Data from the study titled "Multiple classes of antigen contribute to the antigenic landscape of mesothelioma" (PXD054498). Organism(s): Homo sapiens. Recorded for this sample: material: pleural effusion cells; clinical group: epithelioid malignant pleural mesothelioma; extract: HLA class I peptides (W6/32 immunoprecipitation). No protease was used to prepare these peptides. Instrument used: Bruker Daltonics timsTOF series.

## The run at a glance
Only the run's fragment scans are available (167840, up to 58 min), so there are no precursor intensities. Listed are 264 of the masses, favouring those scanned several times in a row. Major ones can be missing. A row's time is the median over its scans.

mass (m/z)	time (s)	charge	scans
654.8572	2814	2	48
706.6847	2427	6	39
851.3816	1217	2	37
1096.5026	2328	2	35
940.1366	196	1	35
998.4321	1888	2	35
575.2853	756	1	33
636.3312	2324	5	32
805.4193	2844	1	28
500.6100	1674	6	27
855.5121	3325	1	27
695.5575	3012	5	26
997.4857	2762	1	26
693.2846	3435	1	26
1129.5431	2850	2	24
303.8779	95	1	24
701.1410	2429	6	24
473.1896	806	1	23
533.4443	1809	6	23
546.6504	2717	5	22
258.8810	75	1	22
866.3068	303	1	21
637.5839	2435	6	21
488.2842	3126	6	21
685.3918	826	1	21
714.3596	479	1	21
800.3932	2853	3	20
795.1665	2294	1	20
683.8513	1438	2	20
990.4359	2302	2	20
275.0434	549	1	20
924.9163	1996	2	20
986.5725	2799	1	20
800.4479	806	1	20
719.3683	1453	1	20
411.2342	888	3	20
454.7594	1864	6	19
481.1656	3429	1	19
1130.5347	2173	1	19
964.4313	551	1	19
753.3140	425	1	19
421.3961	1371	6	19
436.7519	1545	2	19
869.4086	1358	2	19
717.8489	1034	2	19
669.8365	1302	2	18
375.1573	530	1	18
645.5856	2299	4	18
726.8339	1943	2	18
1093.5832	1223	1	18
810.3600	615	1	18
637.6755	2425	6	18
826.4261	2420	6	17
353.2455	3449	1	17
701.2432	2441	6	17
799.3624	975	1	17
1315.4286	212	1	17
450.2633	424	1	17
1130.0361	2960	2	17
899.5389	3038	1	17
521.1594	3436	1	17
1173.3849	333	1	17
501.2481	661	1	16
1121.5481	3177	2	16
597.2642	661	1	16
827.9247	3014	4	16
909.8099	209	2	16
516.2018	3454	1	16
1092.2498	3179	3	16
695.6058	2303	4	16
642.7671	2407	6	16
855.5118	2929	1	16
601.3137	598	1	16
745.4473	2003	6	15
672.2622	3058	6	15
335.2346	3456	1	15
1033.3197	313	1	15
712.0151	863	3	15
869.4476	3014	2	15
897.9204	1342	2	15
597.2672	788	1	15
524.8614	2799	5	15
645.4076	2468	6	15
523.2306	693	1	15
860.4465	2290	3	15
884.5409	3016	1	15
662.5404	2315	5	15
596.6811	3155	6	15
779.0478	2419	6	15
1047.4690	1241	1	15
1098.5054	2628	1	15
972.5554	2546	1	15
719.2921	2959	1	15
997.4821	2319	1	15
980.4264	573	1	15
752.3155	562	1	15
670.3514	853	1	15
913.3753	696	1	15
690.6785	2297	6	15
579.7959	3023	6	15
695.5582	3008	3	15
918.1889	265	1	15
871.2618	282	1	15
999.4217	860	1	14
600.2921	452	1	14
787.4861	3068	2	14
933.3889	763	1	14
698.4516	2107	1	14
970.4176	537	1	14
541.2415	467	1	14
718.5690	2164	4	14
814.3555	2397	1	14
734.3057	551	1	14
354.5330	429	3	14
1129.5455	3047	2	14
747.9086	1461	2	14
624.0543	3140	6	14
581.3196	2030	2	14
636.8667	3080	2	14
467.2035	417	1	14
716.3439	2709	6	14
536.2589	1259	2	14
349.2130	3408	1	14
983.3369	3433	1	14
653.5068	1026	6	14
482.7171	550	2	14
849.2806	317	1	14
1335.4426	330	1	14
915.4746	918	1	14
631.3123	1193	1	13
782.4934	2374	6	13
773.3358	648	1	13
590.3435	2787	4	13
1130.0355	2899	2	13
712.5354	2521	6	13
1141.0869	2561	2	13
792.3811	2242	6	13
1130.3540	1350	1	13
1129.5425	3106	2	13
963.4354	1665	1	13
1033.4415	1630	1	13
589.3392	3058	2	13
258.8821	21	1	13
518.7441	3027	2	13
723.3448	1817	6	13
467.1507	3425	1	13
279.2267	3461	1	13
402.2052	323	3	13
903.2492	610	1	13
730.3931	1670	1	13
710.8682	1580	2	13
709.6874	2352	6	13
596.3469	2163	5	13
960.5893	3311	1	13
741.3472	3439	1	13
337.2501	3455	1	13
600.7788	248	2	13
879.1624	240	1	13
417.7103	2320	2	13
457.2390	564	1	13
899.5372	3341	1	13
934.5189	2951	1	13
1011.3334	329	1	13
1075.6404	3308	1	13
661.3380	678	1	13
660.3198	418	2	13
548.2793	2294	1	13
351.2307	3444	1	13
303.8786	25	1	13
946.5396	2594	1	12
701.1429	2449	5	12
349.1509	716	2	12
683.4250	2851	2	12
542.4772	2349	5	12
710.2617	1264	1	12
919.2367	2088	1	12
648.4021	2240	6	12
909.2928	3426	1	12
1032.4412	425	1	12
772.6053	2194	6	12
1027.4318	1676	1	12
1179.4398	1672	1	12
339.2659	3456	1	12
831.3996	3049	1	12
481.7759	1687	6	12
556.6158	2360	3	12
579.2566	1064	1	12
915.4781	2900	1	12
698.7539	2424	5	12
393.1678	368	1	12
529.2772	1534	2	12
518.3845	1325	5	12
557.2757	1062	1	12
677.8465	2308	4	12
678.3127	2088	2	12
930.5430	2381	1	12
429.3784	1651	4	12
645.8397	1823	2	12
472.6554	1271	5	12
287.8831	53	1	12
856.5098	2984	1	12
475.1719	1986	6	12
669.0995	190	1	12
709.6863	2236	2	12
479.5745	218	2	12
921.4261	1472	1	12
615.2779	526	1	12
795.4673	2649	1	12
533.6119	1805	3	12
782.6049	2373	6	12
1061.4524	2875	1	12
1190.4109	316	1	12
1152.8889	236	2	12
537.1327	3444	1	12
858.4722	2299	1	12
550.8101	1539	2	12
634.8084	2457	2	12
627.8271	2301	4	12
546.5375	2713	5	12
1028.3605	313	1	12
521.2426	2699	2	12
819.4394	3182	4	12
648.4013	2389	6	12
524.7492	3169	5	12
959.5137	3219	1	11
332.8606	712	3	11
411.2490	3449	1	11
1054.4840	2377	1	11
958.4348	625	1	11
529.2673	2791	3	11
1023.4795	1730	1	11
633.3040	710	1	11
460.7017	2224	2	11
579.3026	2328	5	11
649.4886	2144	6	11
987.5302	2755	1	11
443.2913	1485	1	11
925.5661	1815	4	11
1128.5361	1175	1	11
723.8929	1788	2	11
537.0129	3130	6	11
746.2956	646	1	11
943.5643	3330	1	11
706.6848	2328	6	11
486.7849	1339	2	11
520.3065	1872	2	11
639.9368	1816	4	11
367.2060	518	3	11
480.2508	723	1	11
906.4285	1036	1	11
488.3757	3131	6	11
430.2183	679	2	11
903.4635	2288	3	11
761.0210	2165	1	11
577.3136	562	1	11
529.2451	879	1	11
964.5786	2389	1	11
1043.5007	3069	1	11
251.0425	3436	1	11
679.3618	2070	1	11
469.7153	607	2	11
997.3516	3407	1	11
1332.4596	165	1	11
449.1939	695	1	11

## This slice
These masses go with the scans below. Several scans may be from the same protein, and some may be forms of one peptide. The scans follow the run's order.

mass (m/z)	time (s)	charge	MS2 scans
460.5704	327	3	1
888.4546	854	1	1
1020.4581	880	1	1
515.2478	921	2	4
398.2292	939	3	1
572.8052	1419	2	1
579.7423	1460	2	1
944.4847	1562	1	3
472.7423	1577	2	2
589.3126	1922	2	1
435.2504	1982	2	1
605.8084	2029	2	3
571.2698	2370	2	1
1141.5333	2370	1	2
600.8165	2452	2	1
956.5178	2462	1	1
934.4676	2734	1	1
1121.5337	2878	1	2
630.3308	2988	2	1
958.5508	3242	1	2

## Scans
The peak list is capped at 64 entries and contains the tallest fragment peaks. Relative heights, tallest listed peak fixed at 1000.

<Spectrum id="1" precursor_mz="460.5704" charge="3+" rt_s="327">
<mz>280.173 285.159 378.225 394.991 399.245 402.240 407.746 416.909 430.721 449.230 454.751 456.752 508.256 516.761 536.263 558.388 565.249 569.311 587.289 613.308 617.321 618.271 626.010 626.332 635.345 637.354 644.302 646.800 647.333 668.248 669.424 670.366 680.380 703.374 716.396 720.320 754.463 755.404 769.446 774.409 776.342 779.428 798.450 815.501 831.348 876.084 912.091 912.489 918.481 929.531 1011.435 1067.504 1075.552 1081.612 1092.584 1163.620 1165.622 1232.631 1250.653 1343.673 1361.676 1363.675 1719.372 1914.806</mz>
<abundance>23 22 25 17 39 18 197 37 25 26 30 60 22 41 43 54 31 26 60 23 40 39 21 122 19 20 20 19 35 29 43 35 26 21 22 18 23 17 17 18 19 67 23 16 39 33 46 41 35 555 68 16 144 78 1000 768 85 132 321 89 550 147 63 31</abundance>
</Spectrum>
What it could be:
  ESAYDQKNIRR: 98%
Identified fragments:
ion	m/z
y7-NH3 2+	456.75
y10-NH3 2+	617.32
y7-NH3	912.49
y8-NH3	1075.55
y8	1092.58
y9	1163.62
y10-H2O	1232.63
y10	1250.65

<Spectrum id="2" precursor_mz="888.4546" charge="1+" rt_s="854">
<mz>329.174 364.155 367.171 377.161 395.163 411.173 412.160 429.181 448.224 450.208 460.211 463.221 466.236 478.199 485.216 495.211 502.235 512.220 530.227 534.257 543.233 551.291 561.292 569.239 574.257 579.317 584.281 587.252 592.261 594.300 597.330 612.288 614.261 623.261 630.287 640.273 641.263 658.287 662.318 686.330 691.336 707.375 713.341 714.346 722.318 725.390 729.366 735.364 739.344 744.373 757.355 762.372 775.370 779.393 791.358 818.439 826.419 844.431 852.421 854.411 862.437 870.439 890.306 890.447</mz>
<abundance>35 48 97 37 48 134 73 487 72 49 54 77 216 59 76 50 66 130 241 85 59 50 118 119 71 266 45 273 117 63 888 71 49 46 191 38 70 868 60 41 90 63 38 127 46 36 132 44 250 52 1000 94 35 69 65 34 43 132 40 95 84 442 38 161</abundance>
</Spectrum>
What it could be:
  YQHTGAVL: 99%
Identified fragments:
ion	m/z
internal TGAV	329.17
internal QHT	367.17
b3	429.18
a4	502.24
b4-H2O	512.22
b4	530.23
b5-H2O	569.24
y6-H2O	579.32
b5	587.25
y6	597.33
a6	630.29
b6-H2O	640.27
b6-NH3	641.26
b6	658.29
y7-H2O	707.38
y7	725.39
a7	729.37
b7-H2O	739.34
b7	757.36
precursor-H2O	870.44

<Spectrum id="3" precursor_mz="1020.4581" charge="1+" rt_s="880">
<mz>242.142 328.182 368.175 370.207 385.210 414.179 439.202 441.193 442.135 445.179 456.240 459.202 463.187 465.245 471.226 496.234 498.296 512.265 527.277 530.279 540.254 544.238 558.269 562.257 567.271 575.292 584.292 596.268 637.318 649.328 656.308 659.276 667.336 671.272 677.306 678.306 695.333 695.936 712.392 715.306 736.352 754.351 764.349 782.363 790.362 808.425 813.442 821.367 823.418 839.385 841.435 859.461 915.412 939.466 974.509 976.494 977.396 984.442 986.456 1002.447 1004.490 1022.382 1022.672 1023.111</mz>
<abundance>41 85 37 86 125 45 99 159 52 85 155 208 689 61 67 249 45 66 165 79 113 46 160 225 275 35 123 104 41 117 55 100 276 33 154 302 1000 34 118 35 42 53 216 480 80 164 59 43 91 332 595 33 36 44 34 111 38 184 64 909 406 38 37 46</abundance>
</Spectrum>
What it could be:
  ETIDVHSGY: 99%
Identified fragments:
ion	m/z
internal IDV	328.18
b4-H2O	441.19
y4-H2O	445.18
b4	459.20
y4	463.19
internal IDVH	465.25
a5	530.28
b5-H2O	540.25
y5-H2O	544.24
b5	558.27
y5	562.26
y6-H2O	659.28
a6	667.34
b6	695.33
b7-H2O	764.35
b7	782.36
y7	790.36
b8-H2O	821.37
b8	839.39
precursor-H2O	1002.45

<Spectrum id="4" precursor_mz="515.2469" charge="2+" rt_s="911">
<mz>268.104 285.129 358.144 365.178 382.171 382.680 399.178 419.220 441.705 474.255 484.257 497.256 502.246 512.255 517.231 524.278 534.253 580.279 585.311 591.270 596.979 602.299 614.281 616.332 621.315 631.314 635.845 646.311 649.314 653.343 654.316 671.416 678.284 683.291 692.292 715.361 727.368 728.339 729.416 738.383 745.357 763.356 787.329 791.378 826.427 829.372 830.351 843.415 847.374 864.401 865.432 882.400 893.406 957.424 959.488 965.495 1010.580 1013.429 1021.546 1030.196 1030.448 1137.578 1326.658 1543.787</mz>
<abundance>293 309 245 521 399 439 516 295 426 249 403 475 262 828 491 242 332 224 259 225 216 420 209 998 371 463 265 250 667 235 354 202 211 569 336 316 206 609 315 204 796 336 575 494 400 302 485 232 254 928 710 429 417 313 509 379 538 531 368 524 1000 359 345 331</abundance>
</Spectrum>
What it could be:
  FHNIHNTF: 99%
Identified fragments:
ion	m/z
b2	285.13
b6 2+	382.17
b3	399.18
y7 2+	441.71
a4	484.26
internal HNIH	502.25
b4	512.26
y5-NH3	614.28
a5	621.32
y5	631.31
b5	649.31
y6-NH3	728.34
y6	745.36
b6	763.36
b7-NH3	847.37
b7	864.40
y7	882.40

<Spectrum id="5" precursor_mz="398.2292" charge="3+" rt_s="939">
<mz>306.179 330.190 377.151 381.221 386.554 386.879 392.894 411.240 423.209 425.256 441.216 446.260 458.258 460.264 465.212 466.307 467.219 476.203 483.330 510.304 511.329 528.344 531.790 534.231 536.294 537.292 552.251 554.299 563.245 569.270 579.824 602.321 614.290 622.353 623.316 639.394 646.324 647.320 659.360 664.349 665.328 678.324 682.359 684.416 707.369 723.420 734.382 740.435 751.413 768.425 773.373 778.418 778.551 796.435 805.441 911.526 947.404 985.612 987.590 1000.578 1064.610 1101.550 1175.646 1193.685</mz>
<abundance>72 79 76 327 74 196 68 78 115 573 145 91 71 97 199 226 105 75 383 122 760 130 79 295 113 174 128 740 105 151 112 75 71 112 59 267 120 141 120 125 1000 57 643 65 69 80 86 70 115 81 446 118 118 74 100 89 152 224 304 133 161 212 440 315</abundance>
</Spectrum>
What it could be:
  QRLLQEHRL: 98%
Identified fragments:
ion	m/z
b3-NH3	381.22
internal EHR	423.21
y3	425.26
a4	483.33
b4	511.33
y4-H2O	536.29
y4	554.30
b5-NH3	622.35
b5	639.39
y5-H2O	664.35
y5-NH3	665.33
y5	682.36
a6	740.44
b6-NH3	751.41
b6	768.43
y6-NH3	778.42
y8	1064.61

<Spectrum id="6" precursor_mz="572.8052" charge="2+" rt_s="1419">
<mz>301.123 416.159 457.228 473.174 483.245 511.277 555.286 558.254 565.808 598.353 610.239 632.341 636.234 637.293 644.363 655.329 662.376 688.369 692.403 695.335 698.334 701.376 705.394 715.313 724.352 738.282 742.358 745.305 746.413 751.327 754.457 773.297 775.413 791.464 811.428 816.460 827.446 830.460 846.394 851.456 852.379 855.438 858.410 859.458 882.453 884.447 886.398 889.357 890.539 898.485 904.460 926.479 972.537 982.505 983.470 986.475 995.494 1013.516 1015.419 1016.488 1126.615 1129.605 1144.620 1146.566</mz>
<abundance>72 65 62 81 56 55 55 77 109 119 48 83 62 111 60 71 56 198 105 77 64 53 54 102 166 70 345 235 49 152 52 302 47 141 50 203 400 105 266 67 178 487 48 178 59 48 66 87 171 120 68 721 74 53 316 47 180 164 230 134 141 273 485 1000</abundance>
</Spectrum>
What it could be:
  HRYPTSIASL: 99%
Identified fragments:
ion	m/z
b3	457.23
b5	655.33
y7	688.37
b6-H2O	724.35
b6	742.36
a7	827.45
y8	851.46
b7	855.44
a8	898.49
b8	926.48
b9-H2O	995.49
b9	1013.52
precursor	1144.62
Further peaks fit a co-eluting peptide: YHDYGHLEL (2+, m/z 573.76): b2 301.12, b3 416.16, y4 511.28, b5 636.23, b6 773.30, y7 846.39, b8 1015.42

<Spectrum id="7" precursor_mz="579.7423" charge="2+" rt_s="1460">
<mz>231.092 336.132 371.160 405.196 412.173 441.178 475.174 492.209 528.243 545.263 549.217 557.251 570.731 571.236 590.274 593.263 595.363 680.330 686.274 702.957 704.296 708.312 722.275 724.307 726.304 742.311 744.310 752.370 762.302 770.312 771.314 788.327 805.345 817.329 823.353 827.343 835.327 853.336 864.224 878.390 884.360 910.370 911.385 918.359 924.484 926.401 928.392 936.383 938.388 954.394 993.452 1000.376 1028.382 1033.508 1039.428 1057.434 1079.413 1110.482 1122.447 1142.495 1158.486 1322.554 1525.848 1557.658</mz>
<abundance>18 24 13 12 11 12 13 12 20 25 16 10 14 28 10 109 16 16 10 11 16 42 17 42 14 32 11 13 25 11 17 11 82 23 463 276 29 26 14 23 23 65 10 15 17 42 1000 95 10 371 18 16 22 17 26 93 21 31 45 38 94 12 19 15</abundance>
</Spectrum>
What it could be:
  TETGRYDMW: 99%
Identified fragments:
ion	m/z
b2	231.09
y2	336.13
b4-H2O	371.16
b7 2+	412.17
internal GRYD	492.21
b5-NH3	528.24
b5	545.26
precursor-H2O 2+	570.73
precursor-NH3 2+	571.24
a6	680.33
b6	708.31
y5	770.31
b7-H2O	805.35
b7	823.35
y6	827.34
y7-H2O	910.37
y7-NH3	911.39
a8	926.40
y7	928.39
b8-H2O	936.38
b8	954.39
y8-H2O	1039.43
y8	1057.43
precursor	1158.49

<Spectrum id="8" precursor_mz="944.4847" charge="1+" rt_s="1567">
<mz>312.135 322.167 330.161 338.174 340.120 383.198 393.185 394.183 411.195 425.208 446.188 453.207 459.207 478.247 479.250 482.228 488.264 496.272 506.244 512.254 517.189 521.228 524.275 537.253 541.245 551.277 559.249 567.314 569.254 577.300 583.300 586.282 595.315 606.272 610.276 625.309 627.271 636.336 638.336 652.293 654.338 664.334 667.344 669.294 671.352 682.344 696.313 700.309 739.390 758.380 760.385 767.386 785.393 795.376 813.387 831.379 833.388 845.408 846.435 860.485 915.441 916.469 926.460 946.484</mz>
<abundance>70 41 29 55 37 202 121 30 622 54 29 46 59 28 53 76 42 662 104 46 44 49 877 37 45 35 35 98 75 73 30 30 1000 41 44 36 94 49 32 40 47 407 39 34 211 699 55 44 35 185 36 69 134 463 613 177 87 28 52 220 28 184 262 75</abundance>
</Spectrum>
What it could be:
  VSSHIASML: 99%
Identified fragments:
ion	m/z
internal SHI	338.17
a4	383.20
b4-H2O	393.19
b4-H2O M+1	394.18
b4	411.20
internal SSHI	425.21
b5	524.28
a6	567.31
b6-H2O	577.30
b6	595.32
b7-H2O	664.33
y6	671.35
b7	682.34
y7	758.38
a8	785.39
b8-H2O	795.38
b8	813.39
y8	845.41
precursor-H2O	926.46

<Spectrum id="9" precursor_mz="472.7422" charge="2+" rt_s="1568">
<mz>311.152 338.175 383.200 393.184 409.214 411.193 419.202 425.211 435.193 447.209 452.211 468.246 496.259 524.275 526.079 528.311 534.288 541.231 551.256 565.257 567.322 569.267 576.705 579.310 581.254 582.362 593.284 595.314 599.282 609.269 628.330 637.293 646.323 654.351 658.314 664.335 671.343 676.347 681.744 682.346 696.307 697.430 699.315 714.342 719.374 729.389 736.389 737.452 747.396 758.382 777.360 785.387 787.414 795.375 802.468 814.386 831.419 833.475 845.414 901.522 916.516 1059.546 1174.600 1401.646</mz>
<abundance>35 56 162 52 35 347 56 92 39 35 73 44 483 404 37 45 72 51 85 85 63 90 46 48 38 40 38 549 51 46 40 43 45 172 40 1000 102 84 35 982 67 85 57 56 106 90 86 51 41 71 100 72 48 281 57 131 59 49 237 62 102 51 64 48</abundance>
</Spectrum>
The same neutral mass as scan 8, in a different charge state and at about the same time. The peaks in common include scan 8's b4, b5, b6, b7, y6, y7 and y8.
What it could be:
  VSSHIASML: 99%
Identified fragments:
ion	m/z
internal SHI	338.18
a4	383.20
b4-H2O	393.18
internal SHIA	409.21
b4	411.19
internal SSHI	425.21
b5	524.28
y5	534.29
a6	567.32
b6	595.31
a7	654.35
b7-H2O	664.34
y6	671.34
b7	682.35
y7	758.38
b8-H2O	795.38
y8	845.41

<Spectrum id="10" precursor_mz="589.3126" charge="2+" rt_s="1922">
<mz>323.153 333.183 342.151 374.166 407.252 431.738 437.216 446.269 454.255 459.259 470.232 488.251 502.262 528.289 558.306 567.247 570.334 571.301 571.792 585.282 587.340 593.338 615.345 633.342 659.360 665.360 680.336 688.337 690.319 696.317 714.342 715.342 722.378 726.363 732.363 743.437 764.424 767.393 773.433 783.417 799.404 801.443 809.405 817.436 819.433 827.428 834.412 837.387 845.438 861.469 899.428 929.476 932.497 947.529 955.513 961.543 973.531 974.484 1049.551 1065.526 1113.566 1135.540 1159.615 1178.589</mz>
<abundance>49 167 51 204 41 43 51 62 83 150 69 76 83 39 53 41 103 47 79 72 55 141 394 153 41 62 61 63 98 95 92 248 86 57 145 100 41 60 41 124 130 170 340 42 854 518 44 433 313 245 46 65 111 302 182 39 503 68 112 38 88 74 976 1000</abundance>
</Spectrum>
What it could be:
  ETKPEFLKW: 99%
Identified fragments:
ion	m/z
y2	333.18
internal PEF	374.17
y3	446.27
internal KPEF	502.26
b5	585.28
y4	593.34
internal PEFLK	615.35
b6-H2O	714.34
b6-NH3	715.34
y5	722.38
b6	732.36
y6-H2O	801.44
a7	817.44
y6	819.43
b7-H2O	827.43
b7	845.44
y7	947.53
b8-H2O	955.51
b8	973.53

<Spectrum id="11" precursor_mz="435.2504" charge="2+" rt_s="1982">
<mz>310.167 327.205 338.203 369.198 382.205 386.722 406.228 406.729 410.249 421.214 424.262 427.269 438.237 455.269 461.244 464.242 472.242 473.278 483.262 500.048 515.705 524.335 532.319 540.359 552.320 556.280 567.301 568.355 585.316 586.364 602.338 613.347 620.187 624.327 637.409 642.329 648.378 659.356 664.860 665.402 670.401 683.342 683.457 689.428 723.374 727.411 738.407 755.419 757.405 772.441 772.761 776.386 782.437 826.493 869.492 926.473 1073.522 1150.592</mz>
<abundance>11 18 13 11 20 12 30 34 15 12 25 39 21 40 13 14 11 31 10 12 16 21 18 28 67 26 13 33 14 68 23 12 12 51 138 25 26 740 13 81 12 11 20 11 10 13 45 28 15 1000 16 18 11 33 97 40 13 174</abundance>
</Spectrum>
What it could be:
  PLGRQLW: 75%
  PLGRAGIW: 15%
The evidence is split between these peptides.
Identified fragments (best match):
ion	m/z
internal LGR	327.21
y6 2+	386.72
b4	424.26
internal LGRQ	455.27
b5	552.32
y4	602.34
a6	637.41
y5-NH3	642.33
b6-NH3	648.38
y5	659.36
b6	665.40
y6-NH3	755.42
y6	772.44
precursor	869.49

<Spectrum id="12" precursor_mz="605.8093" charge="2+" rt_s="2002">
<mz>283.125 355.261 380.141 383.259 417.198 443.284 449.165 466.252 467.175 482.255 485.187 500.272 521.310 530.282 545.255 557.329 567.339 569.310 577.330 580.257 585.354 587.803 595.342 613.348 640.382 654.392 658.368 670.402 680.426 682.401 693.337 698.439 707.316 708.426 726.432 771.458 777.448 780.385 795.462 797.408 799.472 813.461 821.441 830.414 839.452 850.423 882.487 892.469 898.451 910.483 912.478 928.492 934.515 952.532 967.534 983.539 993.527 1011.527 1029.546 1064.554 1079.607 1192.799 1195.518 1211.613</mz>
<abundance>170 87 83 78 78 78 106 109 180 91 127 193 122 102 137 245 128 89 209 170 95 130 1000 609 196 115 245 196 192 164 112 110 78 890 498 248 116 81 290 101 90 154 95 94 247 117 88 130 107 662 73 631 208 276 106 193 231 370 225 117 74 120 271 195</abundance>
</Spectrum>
What it could be:
  EELKILSDTY: 99%
Identified fragments:
ion	m/z
y2	283.13
y3-H2O	380.14
internal LSDT	417.20
y4-H2O	467.18
b4-H2O	482.26
y4	485.19
b4	500.27
y5-H2O	580.26
a5	585.35
b5-H2O	595.34
b5	613.35
y6-H2O	693.34
a6	698.44
b6-H2O	708.43
b6	726.43
b7-H2O	795.46
b7	813.46
y7-H2O	821.44
y7	839.45
b8-H2O	910.48
b8	928.49
y8-H2O	934.52
y8	952.53
b9-H2O	1011.53
b9	1029.55
y9-NH3	1064.55

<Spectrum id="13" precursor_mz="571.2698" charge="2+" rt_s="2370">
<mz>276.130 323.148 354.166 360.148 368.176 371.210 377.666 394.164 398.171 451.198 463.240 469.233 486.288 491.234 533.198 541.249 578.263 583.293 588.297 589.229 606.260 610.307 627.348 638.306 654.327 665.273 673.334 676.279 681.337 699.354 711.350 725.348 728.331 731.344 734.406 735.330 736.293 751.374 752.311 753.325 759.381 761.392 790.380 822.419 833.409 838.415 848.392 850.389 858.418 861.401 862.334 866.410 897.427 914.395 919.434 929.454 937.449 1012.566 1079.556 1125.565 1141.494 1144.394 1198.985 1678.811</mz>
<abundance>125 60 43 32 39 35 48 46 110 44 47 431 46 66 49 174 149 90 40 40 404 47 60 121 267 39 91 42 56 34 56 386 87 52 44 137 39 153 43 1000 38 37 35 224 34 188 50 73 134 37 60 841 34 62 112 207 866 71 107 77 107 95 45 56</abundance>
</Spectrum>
What it could be:
  DPANAHFIAW: 99%
Identified fragments:
ion	m/z
y2	276.13
internal NAH	323.15
y3-H2O	371.21
b4	398.17
b5-H2O	451.20
b9 2+	469.23
internal PANAH	491.23
a6	578.26
b6-NH3	589.23
b6	606.26
internal PANAHF	638.31
y5	673.33
b7-H2O	735.33
b7-NH3	736.29
b7	753.33
a8	838.42
b8-H2O	848.39
y7	858.42
b8	866.41
b9-H2O	919.43
y8	929.45
b9	937.45

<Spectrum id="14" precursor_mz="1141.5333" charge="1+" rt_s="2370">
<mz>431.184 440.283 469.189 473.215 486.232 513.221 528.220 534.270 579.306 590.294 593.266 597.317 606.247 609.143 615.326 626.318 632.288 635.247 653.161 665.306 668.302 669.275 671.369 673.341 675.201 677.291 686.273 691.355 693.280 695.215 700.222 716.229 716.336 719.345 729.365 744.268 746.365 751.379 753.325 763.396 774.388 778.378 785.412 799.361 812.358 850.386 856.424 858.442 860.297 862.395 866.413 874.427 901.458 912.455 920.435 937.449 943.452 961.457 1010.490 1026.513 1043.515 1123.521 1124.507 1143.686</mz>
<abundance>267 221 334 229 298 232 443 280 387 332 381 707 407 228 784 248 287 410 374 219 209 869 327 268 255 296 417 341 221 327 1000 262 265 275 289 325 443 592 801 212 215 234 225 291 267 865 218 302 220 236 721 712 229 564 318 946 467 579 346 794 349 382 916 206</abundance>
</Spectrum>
Same neutral mass as scan 13, at another charge and at about the same time. Recurring here: scan 13's b7, b8, b9 and y5.
What it could be:
  DPANAHFIAW: 99%
Identified fragments:
ion	m/z
y5	673.34
b7	753.33
b8	866.41
b9-NH3	920.44
b9	937.45
y9	1026.51
precursor-H2O	1123.52
precursor-NH3	1124.51
Further peaks fit a co-eluting peptide: ETLLGTMQSY (1+, m/z 1142.53): b6 615.33, y6 686.27, b7 746.37, y7 799.36, b8 874.43, y8 912.46, b9 961.46

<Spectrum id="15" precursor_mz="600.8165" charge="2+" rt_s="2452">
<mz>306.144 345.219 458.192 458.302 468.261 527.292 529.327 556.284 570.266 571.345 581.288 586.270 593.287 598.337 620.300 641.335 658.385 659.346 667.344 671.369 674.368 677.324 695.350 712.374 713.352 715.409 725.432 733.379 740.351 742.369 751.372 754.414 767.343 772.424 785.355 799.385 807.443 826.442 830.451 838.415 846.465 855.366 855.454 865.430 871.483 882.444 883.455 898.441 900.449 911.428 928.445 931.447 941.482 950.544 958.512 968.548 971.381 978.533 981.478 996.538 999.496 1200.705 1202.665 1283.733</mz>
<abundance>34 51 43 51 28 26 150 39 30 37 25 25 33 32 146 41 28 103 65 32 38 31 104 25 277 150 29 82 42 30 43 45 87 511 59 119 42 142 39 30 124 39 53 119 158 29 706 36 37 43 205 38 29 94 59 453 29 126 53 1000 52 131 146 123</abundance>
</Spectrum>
What it could be:
  ELQRADLGLW: 99%
Identified fragments:
ion	m/z
b4	527.29
b5-NH3	581.29
b5	598.34
y6	674.37
b6-H2O	695.35
b6	713.35
b7	826.44
y7	830.45
b8-H2O	865.43
b8	883.46
y8-NH3	941.48
y8	958.51
a9	968.55
b9-H2O	978.53
b9	996.54

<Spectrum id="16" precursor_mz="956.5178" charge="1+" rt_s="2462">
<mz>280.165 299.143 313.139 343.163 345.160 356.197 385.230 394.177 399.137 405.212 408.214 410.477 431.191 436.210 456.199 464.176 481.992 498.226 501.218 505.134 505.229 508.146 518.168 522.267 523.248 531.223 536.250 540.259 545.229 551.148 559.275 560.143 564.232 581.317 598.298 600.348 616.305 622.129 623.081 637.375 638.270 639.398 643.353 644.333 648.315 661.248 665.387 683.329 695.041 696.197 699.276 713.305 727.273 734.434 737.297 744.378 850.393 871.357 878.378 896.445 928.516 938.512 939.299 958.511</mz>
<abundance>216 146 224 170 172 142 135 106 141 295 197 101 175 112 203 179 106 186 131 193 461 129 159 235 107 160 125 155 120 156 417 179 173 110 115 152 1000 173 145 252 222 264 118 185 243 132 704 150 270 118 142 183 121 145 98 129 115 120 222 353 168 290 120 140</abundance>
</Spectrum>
What it could be:
  LVQGPGLSW: 95%
Identified fragments:
ion	m/z
y3	405.21
y5	559.28
y6-H2O	598.30
y6	616.31
b7	665.39
b8-H2O	734.43
y7	744.38
precursor-H2O	938.51

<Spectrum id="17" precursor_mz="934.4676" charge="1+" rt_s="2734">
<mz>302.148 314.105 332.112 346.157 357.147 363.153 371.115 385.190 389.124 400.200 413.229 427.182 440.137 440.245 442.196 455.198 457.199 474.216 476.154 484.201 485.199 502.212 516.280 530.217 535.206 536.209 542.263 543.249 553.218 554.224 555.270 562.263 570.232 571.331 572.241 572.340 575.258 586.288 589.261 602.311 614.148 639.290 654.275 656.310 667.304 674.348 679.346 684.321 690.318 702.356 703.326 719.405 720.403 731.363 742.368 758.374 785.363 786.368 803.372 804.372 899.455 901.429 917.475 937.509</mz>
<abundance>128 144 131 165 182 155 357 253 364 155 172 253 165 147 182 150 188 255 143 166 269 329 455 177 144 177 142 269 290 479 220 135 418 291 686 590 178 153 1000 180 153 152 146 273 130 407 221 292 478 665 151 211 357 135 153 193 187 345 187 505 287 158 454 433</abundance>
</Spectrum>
What it could be:
  DESGLSLTL: 99%
Identified fragments:
ion	m/z
b3	332.11
b4-H2O	371.12
b4	389.12
a5	474.22
b5-H2O	484.20
b5	502.21
b6	589.26
b7-H2O	684.32
b7	702.36
b8-H2O	785.36
b8	803.37
precursor-NH3	917.48

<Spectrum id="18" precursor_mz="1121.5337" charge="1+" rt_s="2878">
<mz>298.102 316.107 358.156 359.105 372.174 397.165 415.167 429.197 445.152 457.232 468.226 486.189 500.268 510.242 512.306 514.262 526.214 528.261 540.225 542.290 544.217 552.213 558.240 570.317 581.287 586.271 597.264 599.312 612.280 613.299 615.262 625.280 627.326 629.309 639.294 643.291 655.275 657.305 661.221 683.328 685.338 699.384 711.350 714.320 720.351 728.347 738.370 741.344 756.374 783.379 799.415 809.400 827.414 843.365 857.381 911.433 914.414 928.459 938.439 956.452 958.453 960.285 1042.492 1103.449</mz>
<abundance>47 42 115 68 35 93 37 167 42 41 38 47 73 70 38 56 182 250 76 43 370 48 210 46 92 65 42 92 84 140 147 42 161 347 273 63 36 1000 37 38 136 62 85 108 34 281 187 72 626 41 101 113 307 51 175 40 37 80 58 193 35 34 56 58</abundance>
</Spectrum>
What it could be:
  EVADELVAEF: 99%
Identified fragments:
ion	m/z
internal ADE-H2O	298.10
internal ADE	316.11
internal DEL	358.16
internal ADEL	429.20
internal DELV	457.23
b5-H2O	526.21
b5	544.22
a6	629.31
b6-H2O	639.29
b6	657.31
b7-H2O	738.37
b7	756.37
a8	799.42
b8-H2O	809.40
b8	827.41
a9	928.46
b9-H2O	938.44
b9	956.45

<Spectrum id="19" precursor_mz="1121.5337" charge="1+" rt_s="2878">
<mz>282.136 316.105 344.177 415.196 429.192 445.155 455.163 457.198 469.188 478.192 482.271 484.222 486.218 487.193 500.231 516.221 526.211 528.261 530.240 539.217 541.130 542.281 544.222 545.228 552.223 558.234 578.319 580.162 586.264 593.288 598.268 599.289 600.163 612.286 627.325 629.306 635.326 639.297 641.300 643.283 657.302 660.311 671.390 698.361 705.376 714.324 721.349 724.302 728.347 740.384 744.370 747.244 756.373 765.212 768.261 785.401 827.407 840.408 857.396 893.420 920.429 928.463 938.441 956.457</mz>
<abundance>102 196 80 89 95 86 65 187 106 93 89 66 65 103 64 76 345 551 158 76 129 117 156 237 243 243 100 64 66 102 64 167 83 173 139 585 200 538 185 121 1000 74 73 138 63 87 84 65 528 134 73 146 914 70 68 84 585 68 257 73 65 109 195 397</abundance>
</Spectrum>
The same precursor as scan 18 and at about the same time. Shared peaks include scan 18's b5, b6, b7, b8 and b9.
What it could be:
  EVADELVAEF: 99%
Identified fragments:
ion	m/z
internal ADEL	429.19
a5	516.22
b5-H2O	526.21
b5	544.22
y5	578.32
a6	629.31
b6-H2O	639.30
b6	657.30
b7	756.37
b8	827.41
y8	893.42
a9	928.46
b9-H2O	938.44
b9	956.46

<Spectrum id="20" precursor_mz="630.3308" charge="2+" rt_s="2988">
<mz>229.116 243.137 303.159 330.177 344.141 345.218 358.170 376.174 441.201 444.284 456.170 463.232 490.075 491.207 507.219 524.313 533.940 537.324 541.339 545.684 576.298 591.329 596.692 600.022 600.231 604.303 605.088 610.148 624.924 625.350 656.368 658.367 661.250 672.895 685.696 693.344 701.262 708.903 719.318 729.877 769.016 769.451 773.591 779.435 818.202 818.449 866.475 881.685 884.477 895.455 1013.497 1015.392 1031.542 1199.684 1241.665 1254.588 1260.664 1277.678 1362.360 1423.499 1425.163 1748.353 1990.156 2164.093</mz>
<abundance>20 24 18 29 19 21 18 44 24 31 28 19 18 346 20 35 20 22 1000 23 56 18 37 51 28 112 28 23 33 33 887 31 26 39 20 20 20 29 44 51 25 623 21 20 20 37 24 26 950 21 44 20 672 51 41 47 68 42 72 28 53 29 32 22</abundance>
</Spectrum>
What it could be:
  DLFDIDPVVAR: 99%
Identified fragments:
ion	m/z
b2	229.12
internal DID	344.14
y3	345.22
b3-H2O	358.17
y4	444.28
b4	491.21
y5-NH3	524.31
y5	541.34
y6	656.37
b6	719.32
y7	769.45
y8-H2O	866.48
y8	884.48
y9	1031.54

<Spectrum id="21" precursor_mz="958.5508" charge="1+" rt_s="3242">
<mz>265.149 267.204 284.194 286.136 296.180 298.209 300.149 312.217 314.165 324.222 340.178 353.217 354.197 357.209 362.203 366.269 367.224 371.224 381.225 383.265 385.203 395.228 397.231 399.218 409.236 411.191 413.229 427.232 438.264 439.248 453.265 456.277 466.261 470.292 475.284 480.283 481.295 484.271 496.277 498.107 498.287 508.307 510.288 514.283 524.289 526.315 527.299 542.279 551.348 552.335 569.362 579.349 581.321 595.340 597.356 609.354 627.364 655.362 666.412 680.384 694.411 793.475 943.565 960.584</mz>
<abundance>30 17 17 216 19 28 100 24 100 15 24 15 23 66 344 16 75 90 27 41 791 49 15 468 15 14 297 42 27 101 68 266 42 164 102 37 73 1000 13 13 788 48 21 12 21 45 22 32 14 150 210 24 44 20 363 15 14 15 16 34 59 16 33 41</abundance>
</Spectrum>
What it could be:
  VVVDAIPVF: 99%
Identified fragments:
ion	m/z
y2	265.15
internal VDA	286.14
b3	298.21
internal DAI	300.15
internal VVD	314.17
y3	362.20
internal VVDA	385.20
b4-H2O	395.23
internal VDAI	399.22
b4	413.23
a5	456.28
b5-H2O	466.26
y4	475.28
b5	484.27
a6	569.36
b6-H2O	579.35
b6	597.36
a7	666.41
b7	694.41
b8	793.48

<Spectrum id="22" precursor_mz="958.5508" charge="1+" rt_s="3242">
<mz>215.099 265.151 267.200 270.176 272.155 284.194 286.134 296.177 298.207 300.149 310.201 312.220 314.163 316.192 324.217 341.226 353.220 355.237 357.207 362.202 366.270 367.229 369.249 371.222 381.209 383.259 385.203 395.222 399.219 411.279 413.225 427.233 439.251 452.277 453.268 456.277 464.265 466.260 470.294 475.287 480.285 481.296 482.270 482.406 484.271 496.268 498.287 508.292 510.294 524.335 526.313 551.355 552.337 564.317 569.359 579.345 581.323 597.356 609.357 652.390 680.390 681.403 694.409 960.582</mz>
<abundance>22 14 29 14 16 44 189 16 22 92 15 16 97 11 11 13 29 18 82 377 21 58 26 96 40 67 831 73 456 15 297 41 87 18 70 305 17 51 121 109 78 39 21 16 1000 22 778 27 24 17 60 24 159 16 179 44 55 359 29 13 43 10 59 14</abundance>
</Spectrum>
The same precursor as scan 21 and at about the same time. Shared peaks include scan 21's b3, b4, b5, b6, b7, y2, y3 and y4.
What it could be:
  VVVDAIPVF: 99%
Identified fragments:
ion	m/z
y2	265.15
internal VDA	286.13
b3	298.21
internal DAI	300.15
internal VVD	314.16
y3	362.20
internal VVDA	385.20
b4-H2O	395.22
internal VDAI	399.22
b4	413.23
a5	456.28
b5-H2O	466.26
y4	475.29
b5	484.27
a6	569.36
b6-H2O	579.35
b6	597.36
b7	694.41

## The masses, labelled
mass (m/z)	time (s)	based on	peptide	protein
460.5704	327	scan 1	ESAYDQKNIRR	TFDP1
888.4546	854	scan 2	YQHTGAVL	BUB3
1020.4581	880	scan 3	ETIDVHSGY	MSMO1
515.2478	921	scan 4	FHNIHNTF	BUB3
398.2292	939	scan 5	QRLLQEHRL	HAUS4
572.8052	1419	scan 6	HRYPTSIASL	BUB3
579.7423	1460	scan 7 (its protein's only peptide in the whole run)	TETGRYDMW	GPR65 (rests on one peptide)
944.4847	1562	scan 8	VSSHIASML	TRIP12
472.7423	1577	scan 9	VSSHIASML	TRIP12
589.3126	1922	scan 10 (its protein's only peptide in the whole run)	ETKPEFLKW	ARHGAP35 (rests on one peptide)
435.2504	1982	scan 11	PLGRQLW (uncertain)	-
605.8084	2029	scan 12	EELKILSDTY	HAUS4
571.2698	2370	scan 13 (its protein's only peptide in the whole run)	DPANAHFIAW	ETV5 (rests on one peptide)
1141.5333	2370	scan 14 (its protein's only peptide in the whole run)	DPANAHFIAW	ETV5 (rests on one peptide)
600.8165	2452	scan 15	ELQRADLGLW	TRIP12
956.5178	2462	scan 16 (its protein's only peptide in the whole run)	LVQGPGLSW	IFFO1 (rests on one peptide)
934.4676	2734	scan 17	DESGLSLTL	HAUS4
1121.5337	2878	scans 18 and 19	EVADELVAEF	TFDP1
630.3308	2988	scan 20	DLFDIDPVVAR	TRIP12
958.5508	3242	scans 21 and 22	VVVDAIPVF	TRIP12

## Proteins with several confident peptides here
- Scans 1, 18 and 19: 2 peptides of Transcription factor Dp-1 (TFDP1, Q14186). These scans cover residues 137-146 and 157-167 of its 410 residues.
- Scans 2, 4 and 6: 3 peptides of Mitotic checkpoint protein BUB3 (BUB3, O43684). These scans cover residues 53-60, 242-249 and 273-282 of its 328 residues.
- Scans 5, 12 and 17: 3 peptides of HAUS augmin-like complex subunit 4 (HAUS4, Q9H6D7). These scans cover residues 52-60, 246-254 and 282-291 of its 363 residues.
- Scans 8, 9, 15, 20, 21 and 22: 4 peptides of E3 ubiquitin-protein ligase TRIP12 (TRIP12, Q14669). These scans cover residues 518-526, 883-891, 1641-1650 and 1737-1747 of its 1992 residues.